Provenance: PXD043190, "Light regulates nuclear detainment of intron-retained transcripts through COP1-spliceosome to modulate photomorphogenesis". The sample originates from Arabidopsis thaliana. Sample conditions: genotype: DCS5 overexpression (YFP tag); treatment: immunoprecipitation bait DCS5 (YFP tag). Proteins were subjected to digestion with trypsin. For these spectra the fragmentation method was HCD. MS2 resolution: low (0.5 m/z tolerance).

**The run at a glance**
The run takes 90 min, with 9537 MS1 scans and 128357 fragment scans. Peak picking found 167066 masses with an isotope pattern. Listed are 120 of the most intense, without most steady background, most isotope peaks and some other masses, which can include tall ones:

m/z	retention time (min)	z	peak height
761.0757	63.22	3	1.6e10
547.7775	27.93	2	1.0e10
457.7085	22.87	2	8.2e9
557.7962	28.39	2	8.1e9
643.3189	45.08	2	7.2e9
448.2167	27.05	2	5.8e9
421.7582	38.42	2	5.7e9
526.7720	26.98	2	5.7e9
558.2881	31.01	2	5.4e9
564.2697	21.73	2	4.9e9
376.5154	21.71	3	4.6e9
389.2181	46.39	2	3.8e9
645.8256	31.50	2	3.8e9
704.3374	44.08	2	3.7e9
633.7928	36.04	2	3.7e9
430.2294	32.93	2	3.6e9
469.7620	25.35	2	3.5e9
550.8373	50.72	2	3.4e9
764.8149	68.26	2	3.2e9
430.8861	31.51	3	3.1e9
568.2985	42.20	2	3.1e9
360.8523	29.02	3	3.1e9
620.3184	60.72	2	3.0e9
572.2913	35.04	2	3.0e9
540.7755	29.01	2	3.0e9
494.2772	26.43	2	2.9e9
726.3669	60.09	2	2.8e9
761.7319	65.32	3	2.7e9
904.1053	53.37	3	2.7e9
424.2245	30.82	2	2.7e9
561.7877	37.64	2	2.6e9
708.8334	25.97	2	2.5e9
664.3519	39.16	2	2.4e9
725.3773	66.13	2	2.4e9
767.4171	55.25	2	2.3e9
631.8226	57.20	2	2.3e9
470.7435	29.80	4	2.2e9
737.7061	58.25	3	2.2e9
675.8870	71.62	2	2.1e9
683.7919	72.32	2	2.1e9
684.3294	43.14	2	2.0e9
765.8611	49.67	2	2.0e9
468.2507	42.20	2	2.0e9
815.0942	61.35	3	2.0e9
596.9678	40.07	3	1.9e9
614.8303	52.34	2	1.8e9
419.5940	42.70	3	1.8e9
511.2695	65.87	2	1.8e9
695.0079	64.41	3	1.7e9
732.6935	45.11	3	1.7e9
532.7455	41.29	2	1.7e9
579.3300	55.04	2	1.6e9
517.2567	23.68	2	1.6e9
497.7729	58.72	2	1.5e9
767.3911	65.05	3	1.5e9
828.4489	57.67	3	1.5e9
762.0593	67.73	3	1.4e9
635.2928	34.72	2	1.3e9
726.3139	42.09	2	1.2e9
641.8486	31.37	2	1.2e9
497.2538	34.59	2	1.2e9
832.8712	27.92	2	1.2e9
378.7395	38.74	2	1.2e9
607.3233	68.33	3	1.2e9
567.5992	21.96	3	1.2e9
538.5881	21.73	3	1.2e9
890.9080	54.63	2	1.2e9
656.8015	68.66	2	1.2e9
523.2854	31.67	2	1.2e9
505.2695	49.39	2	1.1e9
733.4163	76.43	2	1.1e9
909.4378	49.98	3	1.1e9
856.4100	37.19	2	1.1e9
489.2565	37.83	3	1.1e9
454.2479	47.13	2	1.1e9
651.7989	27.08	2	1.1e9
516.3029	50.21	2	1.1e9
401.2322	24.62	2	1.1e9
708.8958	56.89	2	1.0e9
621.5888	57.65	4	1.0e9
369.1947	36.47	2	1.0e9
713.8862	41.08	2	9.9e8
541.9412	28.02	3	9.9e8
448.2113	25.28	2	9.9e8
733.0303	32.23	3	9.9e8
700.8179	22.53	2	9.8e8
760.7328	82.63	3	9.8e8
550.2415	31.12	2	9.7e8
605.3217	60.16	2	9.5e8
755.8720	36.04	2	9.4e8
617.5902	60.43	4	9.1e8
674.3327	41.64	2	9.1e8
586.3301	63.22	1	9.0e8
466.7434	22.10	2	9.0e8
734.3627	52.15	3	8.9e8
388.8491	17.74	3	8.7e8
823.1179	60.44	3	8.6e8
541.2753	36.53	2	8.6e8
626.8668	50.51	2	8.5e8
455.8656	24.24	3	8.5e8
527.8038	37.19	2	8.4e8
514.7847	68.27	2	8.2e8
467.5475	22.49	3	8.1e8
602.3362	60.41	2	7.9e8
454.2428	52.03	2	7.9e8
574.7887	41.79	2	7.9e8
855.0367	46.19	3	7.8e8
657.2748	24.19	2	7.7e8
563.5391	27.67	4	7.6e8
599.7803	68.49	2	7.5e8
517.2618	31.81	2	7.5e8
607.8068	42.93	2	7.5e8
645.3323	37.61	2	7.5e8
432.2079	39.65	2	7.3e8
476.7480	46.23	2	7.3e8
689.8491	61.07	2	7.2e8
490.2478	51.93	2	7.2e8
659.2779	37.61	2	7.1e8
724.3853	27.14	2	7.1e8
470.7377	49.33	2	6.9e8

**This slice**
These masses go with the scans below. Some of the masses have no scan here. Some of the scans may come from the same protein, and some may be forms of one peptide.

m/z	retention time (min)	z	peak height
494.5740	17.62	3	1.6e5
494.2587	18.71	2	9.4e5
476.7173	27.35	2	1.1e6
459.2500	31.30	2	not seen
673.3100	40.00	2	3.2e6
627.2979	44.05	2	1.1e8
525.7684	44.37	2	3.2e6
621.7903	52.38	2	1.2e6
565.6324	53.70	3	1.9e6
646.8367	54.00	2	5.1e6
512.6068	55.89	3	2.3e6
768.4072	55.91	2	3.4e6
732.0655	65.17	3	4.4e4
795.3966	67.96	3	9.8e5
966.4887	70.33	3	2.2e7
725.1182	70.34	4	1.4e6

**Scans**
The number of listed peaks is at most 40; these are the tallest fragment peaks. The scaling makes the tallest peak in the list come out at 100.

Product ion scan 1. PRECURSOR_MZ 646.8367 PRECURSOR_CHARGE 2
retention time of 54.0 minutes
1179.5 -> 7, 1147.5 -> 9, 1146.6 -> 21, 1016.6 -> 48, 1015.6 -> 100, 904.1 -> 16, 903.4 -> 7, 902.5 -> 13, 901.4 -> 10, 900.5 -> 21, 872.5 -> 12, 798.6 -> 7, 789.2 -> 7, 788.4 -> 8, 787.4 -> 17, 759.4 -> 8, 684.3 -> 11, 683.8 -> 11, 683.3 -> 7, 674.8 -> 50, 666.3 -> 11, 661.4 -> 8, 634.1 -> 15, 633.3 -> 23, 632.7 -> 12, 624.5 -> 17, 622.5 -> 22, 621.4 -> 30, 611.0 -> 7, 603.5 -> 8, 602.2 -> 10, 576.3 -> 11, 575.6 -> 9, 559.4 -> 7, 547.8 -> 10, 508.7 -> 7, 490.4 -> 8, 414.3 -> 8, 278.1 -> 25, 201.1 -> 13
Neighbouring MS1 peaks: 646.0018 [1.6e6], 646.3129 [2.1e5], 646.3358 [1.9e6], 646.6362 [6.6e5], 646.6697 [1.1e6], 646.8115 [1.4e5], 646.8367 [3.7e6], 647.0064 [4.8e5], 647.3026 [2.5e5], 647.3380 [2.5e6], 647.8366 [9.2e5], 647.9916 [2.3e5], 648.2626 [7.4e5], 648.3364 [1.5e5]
Rank 1: ISGRPLYLDMQ (confidence 0.99)
Protein: Cysteine desulfurase, mitochondrial (NIFS1, O49543)
Assignments:
y2+: 278.1
y10+: 1179.5
b2+: 201.1
b4+: 414.3
b6+: 624.5
b7+: 787.4
b8+: 900.5
b9+: 1015.6
b10+: 1146.6
a8+: 872.5
b7+ 13C: 788.4
b8+ 13C: 901.4
b9+ 13C: 1016.6
b10+ 13C: 1147.5

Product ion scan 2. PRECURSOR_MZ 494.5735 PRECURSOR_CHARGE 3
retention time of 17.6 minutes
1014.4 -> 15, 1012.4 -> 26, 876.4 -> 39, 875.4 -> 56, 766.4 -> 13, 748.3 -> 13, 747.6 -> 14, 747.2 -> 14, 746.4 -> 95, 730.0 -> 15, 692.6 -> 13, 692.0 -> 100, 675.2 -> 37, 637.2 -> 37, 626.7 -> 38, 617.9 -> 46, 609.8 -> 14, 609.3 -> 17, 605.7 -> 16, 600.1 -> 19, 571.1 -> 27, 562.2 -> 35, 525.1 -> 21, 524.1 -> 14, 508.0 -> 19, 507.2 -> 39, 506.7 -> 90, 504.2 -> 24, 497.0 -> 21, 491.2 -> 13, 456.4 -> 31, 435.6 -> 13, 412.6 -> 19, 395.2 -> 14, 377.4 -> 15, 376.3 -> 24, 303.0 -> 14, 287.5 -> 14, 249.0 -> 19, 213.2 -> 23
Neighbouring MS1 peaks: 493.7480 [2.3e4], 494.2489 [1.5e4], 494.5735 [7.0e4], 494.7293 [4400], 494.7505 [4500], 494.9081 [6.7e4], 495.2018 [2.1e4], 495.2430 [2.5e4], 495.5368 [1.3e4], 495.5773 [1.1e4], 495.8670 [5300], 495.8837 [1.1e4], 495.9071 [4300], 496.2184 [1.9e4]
Rank 1: VLEQHEAGNQSNR (confidence 0.99)
Protein: Putative 1-phosphatidylinositol-3-phosphate 5-kinase FAB1C (FAB1C, Q9SSJ8)
Assignments:
y3+: 376.3
y4+: 504.2
y6+: 675.2
y7+: 746.4
y8+: 875.4
y9+: 1012.4
y9++: 506.7
y10++: 571.1
y12++: 692.0
b2+: 213.2
b7-H2O++: 395.2
y8+ 13C: 876.4

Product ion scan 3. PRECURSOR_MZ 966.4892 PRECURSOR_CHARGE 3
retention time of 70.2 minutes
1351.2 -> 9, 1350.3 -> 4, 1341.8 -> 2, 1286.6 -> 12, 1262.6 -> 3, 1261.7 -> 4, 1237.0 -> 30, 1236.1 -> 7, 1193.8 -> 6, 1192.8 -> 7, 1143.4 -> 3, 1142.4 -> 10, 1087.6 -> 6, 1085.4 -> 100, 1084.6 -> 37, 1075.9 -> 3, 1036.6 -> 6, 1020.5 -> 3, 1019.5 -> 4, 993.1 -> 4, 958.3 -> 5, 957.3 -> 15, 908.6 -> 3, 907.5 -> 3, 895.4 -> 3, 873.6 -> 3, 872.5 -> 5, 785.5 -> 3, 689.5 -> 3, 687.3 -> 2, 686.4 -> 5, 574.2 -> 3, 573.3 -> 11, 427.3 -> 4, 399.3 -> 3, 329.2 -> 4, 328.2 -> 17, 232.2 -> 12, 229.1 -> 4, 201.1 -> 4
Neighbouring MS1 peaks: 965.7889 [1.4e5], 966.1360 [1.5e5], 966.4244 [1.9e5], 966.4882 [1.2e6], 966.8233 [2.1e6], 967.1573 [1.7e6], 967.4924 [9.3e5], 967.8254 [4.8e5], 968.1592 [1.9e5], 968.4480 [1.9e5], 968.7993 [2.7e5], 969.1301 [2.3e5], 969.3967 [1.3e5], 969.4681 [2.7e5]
Rank 1: VVEVSTDPSAPSRPVDELFSVIPEDGR (confidence 0.99)
Protein: Protein PLASTID TRANSCRIPTIONALLY ACTIVE 16, chloroplastic (PTAC16, Q9STF2)
Assignments:
y2+: 232.2
y5+: 573.3
y6+: 686.4
y7+: 785.5
y8+: 872.5
y9+: 1019.5
y11+: 1261.7
y17++: 957.3
y20++: 1084.6
y21++: 1142.4
y22++: 1192.8
y23++: 1236.1
y25++: 1350.3
b3+: 328.2
b4+: 427.3
a4+: 399.3
y5+ 13C: 574.2
y6+ 13C: 687.3
y8+ 13C: 873.6
y9+ 13C: 1020.5
y11+ 13C: 1262.6

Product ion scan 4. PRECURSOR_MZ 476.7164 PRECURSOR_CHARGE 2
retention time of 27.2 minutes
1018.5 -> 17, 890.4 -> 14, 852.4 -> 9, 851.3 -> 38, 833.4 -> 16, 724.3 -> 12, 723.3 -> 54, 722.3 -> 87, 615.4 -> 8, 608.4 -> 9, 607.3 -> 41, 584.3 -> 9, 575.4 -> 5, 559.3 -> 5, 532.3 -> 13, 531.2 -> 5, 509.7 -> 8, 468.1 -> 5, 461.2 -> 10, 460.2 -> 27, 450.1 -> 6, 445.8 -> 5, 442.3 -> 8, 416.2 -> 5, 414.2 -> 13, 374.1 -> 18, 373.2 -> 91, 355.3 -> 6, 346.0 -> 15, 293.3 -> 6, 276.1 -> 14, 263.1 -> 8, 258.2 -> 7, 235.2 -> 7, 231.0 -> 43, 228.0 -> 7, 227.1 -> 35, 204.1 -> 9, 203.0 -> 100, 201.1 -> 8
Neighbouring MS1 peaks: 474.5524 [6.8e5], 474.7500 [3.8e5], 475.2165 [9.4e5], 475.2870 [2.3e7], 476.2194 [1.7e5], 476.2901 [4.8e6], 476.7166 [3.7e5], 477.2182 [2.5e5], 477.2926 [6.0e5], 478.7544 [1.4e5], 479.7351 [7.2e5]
Rank 1: TEDFSPEK (confidence 0.99)
Protein: Protein PLASTID TRANSCRIPTIONALLY ACTIVE 16, chloroplastic (PTAC16, Q9STF2)
Assignments:
y2+: 276.1
y3+: 373.2
y4+: 460.2
y5+: 607.3
y6+: 722.3
y7+: 851.3
b2+: 231.0
b3+: 346.0
y2-H2O+: 258.2
y3-H2O+: 355.3
y7-H2O+: 833.4
a2+: 203.0
y3+ 13C: 374.1
y4+ 13C: 461.2
y5+ 13C: 608.4
y7+ 13C: 852.4

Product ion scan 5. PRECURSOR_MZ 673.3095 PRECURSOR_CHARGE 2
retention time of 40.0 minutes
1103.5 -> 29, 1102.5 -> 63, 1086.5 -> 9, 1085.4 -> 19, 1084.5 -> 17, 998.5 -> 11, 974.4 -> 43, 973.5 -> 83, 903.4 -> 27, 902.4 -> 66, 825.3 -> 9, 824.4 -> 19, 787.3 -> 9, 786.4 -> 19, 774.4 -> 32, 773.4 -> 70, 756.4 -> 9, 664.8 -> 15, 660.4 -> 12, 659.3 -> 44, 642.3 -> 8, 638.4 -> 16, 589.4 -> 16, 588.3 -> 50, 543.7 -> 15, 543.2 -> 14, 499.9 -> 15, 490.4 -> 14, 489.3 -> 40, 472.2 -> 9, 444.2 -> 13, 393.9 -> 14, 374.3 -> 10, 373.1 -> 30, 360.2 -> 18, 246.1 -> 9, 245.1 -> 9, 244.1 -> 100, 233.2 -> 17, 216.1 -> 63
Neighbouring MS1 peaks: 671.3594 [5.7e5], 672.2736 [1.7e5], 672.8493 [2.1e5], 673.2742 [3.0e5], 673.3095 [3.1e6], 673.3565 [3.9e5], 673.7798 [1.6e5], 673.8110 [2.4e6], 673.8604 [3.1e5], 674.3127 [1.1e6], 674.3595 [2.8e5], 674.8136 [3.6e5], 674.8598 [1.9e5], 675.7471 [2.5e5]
Rank 1: GWEAENAVENAR (confidence 0.99)
Protein: Cysteine desulfurase, mitochondrial (NIFS1, O49543)
Assignments:
y2+: 246.1
y3+: 360.2
y4+: 489.3
y5+: 588.3
y6+: 659.3
y7+: 773.4
y8+: 902.4
y9+: 973.5
y10+: 1102.5
b2+: 244.1
b3+: 373.1
b4+: 444.2
y4-NH3+: 472.2
y6-NH3+: 642.3
y7-NH3+: 756.4
y10-H2O+: 1084.5
y10-NH3+: 1085.4
a2+: 216.1
b3+ 13C: 374.3
y4+ 13C: 490.4
y5+ 13C: 589.4
y6+ 13C: 660.4
y7+ 13C: 774.4
y8+ 13C: 903.4
y9+ 13C: 974.4
y10-NH3+ 13C: 1086.5
y10+ 13C: 1103.5

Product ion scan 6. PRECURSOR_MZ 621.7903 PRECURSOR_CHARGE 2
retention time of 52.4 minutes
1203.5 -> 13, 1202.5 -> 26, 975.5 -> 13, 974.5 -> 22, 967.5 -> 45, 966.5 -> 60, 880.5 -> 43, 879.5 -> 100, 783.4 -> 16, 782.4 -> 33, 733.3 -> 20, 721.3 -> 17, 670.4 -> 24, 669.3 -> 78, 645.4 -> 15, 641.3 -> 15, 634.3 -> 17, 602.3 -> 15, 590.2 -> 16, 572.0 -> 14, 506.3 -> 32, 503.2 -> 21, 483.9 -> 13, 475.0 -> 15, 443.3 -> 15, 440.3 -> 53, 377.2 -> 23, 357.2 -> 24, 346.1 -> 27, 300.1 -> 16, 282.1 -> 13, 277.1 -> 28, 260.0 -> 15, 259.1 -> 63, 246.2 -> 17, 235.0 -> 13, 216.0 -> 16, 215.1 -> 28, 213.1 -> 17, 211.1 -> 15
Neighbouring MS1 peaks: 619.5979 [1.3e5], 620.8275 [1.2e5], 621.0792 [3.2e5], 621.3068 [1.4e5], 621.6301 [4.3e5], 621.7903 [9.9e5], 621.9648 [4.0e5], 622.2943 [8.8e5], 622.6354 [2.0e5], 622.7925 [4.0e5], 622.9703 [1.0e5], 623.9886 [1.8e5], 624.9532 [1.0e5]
Rank 1: EM[Oxidation]SPLYEMVK (confidence 0.99)
Protein: Cysteine desulfurase, mitochondrial (NIFS1, O49543)
Assignments:
y2+: 246.2
y3+: 377.2
y4+: 506.3
y5+: 669.3
y6+: 782.4
y7+: 879.5
y7++: 440.3
y8+: 966.5
y8++: 483.9
b2+: 277.1
b2-H2O+: 259.1
b3-H2O+: 346.1
b4-H2O+: 443.3
y5+ 13C: 670.4
y6+ 13C: 783.4
y7+ 13C: 880.5
y8+ 13C: 967.5

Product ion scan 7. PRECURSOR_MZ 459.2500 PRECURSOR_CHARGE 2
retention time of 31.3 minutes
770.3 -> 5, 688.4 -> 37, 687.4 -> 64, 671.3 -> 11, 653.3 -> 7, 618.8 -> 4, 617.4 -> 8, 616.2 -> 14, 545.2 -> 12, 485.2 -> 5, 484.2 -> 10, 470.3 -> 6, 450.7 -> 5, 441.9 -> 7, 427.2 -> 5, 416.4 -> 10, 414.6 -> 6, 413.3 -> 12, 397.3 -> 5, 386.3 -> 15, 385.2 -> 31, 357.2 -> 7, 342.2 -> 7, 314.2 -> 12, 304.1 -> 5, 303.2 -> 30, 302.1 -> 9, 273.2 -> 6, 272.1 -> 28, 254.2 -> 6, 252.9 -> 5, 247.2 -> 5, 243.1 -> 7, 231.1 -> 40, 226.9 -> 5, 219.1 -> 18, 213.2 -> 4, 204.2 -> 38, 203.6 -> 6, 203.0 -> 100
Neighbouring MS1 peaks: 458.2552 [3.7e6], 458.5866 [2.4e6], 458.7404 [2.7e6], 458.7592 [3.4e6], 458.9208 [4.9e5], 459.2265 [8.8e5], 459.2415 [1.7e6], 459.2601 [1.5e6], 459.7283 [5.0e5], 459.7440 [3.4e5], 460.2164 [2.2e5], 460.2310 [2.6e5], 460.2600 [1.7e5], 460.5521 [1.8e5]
Rank 1: TEAAELVGK (confidence 0.99)
Protein: Putative 1-phosphatidylinositol-3-phosphate 5-kinase FAB1C (FAB1C, Q9SSJ8)
Assignments:
y2+: 204.2
y3+: 303.2
y4+: 416.4
y5+: 545.2
y6+: 616.2
y7+: 687.4
b2+: 231.1
b3+: 302.1
b2-H2O+: 213.2
b5-H2O+: 484.2
a2+: 203.0
y7+ 13C: 688.4

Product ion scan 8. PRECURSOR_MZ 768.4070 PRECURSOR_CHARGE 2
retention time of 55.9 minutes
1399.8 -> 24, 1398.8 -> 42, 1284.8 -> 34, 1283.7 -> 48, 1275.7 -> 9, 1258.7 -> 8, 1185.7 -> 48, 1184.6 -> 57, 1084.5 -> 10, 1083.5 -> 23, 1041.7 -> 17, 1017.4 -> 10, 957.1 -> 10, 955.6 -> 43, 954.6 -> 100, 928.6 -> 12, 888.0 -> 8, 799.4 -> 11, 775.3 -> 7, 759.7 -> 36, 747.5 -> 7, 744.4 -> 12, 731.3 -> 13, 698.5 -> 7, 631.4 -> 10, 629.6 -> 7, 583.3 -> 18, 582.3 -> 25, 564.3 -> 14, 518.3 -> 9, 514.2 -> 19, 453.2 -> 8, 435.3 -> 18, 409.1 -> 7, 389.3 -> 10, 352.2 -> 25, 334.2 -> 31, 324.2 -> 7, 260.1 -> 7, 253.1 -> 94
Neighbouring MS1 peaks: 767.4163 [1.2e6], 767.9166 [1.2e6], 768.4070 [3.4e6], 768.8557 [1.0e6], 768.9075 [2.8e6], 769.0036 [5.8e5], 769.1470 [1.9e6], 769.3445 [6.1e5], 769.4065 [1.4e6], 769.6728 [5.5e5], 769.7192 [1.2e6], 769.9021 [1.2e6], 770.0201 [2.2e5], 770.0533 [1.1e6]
Rank 1: HDVTEPLLIEVDR (confidence 0.99)
Protein: UDP-glucuronic acid decarboxylase 3 (UXS3, Q9FIE8)
Assignments:
y3+: 389.3
y4+: 518.3
y5+: 631.4
y6+: 744.4
y8+: 954.6
y9+: 1083.5
y10+: 1184.6
y11+: 1283.7
y12+: 1398.8
b2+: 253.1
b3+: 352.2
b4+: 453.2
b5+: 582.3
b3-H2O+: 334.2
b4-H2O+: 435.3
b5-H2O+: 564.3
b7-NH3+: 775.3
a3+: 324.2
precursor-H2O++: 759.7
y8+ 13C: 955.6
y9+ 13C: 1084.5
y10+ 13C: 1185.7
y11+ 13C: 1284.8
y12+ 13C: 1399.8

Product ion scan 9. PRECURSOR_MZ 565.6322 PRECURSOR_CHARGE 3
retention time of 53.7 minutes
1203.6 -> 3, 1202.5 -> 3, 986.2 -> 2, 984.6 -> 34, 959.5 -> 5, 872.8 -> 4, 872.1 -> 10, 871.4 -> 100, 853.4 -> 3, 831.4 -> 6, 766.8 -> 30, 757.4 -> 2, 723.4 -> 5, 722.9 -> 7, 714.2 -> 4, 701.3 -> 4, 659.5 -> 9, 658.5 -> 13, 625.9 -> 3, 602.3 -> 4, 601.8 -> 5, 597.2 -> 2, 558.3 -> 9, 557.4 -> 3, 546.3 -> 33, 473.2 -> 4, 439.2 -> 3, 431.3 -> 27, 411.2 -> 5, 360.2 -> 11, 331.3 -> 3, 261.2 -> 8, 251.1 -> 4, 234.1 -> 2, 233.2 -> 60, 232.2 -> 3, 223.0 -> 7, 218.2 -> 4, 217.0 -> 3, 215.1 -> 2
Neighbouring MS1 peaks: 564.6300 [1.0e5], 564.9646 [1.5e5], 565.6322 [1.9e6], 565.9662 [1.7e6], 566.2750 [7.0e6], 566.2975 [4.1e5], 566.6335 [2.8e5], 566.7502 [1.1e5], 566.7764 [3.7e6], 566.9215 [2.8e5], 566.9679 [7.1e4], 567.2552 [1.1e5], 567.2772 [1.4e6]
Rank 1: YSELGSVKEELELAK (confidence 0.99)
Protein: Pyruvate, phosphate dikinase regulatory protein 1, chloroplastic (RP1, O49562)
Assignments:
y2+: 218.2
y3+: 331.3
y7+: 831.4
y8+: 959.5
y11+: 1202.5
y11++: 601.8
y12++: 658.5
y13++: 722.9
y14++: 766.8
b2+: 251.1
y14-H2O++: 757.4
b2-H2O+: 233.2
a2+: 223.0

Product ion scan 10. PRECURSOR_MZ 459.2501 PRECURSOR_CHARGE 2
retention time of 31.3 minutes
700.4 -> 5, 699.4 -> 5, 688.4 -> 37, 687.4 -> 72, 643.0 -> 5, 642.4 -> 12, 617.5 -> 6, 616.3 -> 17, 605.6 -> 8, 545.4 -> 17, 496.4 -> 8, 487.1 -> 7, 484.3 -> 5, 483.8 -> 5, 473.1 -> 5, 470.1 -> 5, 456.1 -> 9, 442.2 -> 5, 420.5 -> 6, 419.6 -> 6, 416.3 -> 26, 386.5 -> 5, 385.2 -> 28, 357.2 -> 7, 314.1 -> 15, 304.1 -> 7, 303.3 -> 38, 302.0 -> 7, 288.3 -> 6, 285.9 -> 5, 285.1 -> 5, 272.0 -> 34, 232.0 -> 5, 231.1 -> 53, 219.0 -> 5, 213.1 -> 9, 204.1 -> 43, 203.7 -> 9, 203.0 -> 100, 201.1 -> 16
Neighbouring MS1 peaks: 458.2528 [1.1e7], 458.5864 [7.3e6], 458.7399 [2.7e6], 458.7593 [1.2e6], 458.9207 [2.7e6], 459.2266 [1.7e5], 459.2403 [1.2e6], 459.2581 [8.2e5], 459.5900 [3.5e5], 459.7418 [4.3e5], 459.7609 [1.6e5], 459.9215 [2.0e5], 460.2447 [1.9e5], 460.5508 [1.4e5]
The same precursor as scan 7 and at about the same time. Shared peaks include scan 7's b2+, y3+, y4+, y5+, y6+ and y7+.
Rank 1: TEAAELVGK (confidence 0.99)
Protein: Putative 1-phosphatidylinositol-3-phosphate 5-kinase FAB1C (FAB1C, Q9SSJ8)
Assignments:
y3+: 303.3
y4+: 416.3
y5+: 545.4
y6+: 616.3
y7+: 687.4
b2+: 231.1
b2-H2O+: 213.1
b5-H2O+: 484.3
a2+: 203.0
y7+ 13C: 688.4

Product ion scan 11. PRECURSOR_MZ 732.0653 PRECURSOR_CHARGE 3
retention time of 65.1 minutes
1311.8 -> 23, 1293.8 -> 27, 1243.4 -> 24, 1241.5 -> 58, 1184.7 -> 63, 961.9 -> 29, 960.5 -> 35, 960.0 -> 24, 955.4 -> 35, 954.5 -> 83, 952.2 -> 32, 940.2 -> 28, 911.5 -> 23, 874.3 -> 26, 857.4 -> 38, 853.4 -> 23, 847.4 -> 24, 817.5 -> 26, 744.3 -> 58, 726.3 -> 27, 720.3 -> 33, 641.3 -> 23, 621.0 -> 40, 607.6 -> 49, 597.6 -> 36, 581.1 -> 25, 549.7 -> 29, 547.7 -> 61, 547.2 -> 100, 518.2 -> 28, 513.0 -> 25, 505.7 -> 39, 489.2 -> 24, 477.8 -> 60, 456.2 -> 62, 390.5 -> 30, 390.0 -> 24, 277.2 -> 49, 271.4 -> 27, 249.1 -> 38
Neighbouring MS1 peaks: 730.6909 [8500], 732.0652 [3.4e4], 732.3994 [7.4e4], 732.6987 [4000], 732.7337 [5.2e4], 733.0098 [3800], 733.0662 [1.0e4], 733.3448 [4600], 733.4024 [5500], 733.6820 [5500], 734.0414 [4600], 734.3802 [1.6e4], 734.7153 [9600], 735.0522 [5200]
Compared with scan 8, the neutral mass is about 658.37 Da heavier. Recurring here: that scan's y4+, y6+, y8+ and y10+. Shifted by that mass: that scan's b2+ to 911.5 (b7+ here).
Rank 1: FELIRHDVTEPLLIEVDR (confidence 0.90)
Protein: UDP-glucuronic acid decarboxylase 3 (UXS3, Q9FIE8)
Assignments:
y4+: 518.2
y6+: 744.3
y7+: 857.4
y8+: 954.5
y8++: 477.8
y10+: 1184.7
y16++: 960.0
b2+: 277.2
b7+: 911.5
b7++: 456.2
b8++: 505.7
b10++: 621.0
b5-H2O+: 641.3
b9-H2O++: 547.2
a2+: 249.1
y8+ 13C: 955.4

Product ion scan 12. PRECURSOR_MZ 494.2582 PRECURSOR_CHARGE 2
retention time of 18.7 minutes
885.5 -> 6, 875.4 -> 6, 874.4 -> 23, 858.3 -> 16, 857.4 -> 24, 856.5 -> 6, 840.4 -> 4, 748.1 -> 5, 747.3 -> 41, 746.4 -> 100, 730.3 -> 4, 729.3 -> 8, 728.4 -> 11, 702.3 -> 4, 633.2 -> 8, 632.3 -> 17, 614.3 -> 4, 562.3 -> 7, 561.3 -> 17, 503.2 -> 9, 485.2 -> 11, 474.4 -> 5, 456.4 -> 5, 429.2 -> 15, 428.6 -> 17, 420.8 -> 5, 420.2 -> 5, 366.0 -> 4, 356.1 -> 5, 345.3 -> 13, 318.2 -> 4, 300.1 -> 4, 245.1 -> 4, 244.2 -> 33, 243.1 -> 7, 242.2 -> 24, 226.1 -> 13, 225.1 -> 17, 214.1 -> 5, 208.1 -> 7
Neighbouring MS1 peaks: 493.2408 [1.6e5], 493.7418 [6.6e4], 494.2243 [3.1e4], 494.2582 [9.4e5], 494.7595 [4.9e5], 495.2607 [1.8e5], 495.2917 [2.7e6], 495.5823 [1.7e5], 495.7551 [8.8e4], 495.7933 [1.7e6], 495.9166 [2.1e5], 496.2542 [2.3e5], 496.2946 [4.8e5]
Rank 1: IQNASETPK (confidence 0.99)
Protein: Protein PLASTID TRANSCRIPTIONALLY ACTIVE 16, chloroplastic (PTAC16, Q9STF2)
Assignments:
y2+: 244.2
y3+: 345.3
y4+: 474.4
y5+: 561.3
y6+: 632.3
y7+: 746.4
y8+: 874.4
b2+: 242.2
b3+: 356.1
y4-H2O+: 456.4
y6-H2O+: 614.3
y7-H2O+: 728.4
y8-H2O+: 856.5
y8-NH3+: 857.4
b2-NH3+: 225.1
a2+: 214.1
precursor-H2O++: 485.2
y5+ 13C: 562.3
y6+ 13C: 633.2
y7+ 13C: 747.3
y8-NH3+ 13C: 858.3
y8+ 13C: 875.4

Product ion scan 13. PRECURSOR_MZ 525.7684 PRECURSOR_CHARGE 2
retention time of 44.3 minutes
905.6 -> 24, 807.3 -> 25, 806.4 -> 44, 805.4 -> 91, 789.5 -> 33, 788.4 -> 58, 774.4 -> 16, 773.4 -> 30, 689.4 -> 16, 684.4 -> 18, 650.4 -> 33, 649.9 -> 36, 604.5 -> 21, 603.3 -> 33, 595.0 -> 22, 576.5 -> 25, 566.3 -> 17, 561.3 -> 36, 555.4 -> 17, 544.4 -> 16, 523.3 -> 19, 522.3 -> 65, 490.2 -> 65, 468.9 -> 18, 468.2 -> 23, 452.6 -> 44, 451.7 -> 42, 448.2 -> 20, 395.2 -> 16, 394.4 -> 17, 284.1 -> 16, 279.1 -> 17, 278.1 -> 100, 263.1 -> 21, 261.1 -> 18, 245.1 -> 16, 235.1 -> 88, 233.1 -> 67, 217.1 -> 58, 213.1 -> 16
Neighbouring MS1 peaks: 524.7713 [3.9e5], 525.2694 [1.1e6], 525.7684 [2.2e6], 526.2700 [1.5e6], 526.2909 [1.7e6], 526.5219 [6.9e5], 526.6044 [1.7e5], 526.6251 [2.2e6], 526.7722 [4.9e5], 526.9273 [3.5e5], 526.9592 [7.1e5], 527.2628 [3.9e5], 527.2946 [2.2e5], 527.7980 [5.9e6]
Rank 1: DFGKLPDMK (confidence 0.99)
Protein: Protein PLASTID TRANSCRIPTIONALLY ACTIVE 16, chloroplastic (PTAC16, Q9STF2)
Assignments:
y2+: 278.1
y4+: 490.2
y5+: 603.3
y7+: 788.4
y8++: 468.2
b2+: 263.1
b4+: 448.2
b5+: 561.3
b7+: 773.4
y2-NH3+: 261.1
b2-H2O+: 245.1
a2+: 235.1
b7+ 13C: 774.4
y7+ 13C: 789.5

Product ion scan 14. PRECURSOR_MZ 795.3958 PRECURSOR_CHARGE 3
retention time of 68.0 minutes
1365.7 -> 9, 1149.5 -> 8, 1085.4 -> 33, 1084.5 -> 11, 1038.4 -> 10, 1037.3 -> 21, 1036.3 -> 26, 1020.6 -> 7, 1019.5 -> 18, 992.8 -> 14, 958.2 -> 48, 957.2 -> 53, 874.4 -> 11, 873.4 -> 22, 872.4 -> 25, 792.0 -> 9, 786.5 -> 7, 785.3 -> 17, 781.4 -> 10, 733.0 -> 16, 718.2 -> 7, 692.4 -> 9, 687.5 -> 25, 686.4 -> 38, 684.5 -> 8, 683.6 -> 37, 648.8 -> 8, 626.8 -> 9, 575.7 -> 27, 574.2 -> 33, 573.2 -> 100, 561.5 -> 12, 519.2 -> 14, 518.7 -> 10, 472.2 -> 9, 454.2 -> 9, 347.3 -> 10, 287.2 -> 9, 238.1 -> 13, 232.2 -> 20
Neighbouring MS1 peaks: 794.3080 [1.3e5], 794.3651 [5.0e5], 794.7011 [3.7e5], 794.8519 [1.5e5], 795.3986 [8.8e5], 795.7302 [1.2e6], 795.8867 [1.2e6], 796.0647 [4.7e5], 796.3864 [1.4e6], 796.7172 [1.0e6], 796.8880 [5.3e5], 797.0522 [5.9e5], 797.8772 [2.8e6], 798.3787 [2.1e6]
Compared with scan 3, the neutral mass is about 513.28 Da lighter. Shared peaks include that scan's y2+, y5+, y6+, y7+, y8+, y9+, y17++ and y20++.
Rank 1: TDPSAPSRPVDELFSVIPEDGR (confidence 0.99)
Protein: Protein PLASTID TRANSCRIPTIONALLY ACTIVE 16, chloroplastic (PTAC16, Q9STF2)
Assignments:
y2+: 232.2
y3+: 347.3
y5+: 573.2
y5++: 287.2
y6+: 686.4
y7+: 785.3
y8+: 872.4
y9+: 1019.5
y17++: 957.2
y18++: 992.8
y19++: 1036.3
y20++: 1084.5
b5+: 472.2
b12++: 626.8
b13+: 1365.7
b13++: 683.6
b5-H2O+: 454.2
y5+ 13C: 574.2
y9+ 13C: 1020.6

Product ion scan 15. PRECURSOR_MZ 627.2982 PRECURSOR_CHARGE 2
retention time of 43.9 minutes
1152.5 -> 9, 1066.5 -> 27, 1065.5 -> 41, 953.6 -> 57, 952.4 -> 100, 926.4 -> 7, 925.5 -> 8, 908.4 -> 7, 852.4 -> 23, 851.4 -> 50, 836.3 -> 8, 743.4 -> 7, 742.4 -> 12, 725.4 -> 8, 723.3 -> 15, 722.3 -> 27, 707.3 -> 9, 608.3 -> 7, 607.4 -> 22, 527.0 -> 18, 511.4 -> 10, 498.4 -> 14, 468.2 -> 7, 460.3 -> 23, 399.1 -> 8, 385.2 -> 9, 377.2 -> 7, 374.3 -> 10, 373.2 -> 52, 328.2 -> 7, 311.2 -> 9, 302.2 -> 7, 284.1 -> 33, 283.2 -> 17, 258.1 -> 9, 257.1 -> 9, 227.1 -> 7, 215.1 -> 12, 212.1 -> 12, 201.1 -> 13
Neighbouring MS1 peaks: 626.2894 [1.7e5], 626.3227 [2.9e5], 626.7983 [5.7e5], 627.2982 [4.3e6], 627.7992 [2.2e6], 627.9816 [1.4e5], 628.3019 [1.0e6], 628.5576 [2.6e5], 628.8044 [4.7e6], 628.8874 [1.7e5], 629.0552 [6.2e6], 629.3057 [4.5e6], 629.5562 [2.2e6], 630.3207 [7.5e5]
Relative to scan 4, this peptide measures about 301.16 Da heavier. The peaks in common include scan 4's y3+, y4+, y5+, y6+ and y7+.
Rank 1: TSLTEDFSPEK (confidence 0.99)
Protein: Protein PLASTID TRANSCRIPTIONALLY ACTIVE 16, chloroplastic (PTAC16, Q9STF2)
Assignments:
y3+: 373.2
y4+: 460.3
y5+: 607.4
y6+: 722.3
y7+: 851.4
y8+: 952.4
y9+: 1065.5
y10+: 1152.5
b3+: 302.2
b3-H2O+: 284.1
b4-H2O+: 385.2
y3+ 13C: 374.3
y5+ 13C: 608.3
y6+ 13C: 723.3
y7+ 13C: 852.4
y8+ 13C: 953.6
y9+ 13C: 1066.5

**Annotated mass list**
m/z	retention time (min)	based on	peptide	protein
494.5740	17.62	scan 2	VLEQHEAGNQSNR	FAB1C
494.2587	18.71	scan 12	IQNASETPK	PTAC16
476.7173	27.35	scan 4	TEDFSPEK	PTAC16
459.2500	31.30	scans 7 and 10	TEAAELVGK	FAB1C
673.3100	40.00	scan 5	GWEAENAVENAR	NIFS1
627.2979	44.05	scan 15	TSLTEDFSPEK	PTAC16
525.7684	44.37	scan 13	DFGKLPDMK	PTAC16
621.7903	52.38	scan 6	EM[Oxidation]SPLYEMVK	NIFS1
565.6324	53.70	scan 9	YSELGSVKEELELAK	RP1
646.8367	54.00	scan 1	ISGRPLYLDMQ	NIFS1
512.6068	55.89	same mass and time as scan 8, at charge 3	HDVTEPLLIEVDR	UXS3
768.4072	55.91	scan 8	HDVTEPLLIEVDR	UXS3
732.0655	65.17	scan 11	FELIRHDVTEPLLIEVDR	UXS3
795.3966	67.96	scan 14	TDPSAPSRPVDELFSVIPEDGR	PTAC16
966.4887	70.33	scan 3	VVEVSTDPSAPSRPVDELFSVIPEDGR	PTAC16
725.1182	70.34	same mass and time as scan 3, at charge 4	VVEVSTDPSAPSRPVDELFSVIPEDGR	PTAC16

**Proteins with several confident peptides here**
- Scans 1, 5 and 6: 3 peptides of Cysteine desulfurase, mitochondrial (NIFS1, O49543). These scans cover residues 50-60, 92-103 and 431-440 of its 453 residues.
- Scans 2, 7 and 10: 2 peptides of Putative 1-phosphatidylinositol-3-phosphate 5-kinase FAB1C (FAB1C, Q9SSJ8). These scans cover residues 532-544 and 970-978 of its 1648 residues.
- Scans 3, 4, 12, 13, 14 and 15: 6 peptides of Protein PLASTID TRANSCRIPTIONALLY ACTIVE 16, chloroplastic (PTAC16, Q9STF2). These scans cover residues 60-68, 261-271, 319-345 and 438-446 of its 510 residues.
- Scans 8 and 11: 2 peptides of UDP-glucuronic acid decarboxylase 3 (UXS3, Q9FIE8). These scans cover residues 80-97 of its 342 residues.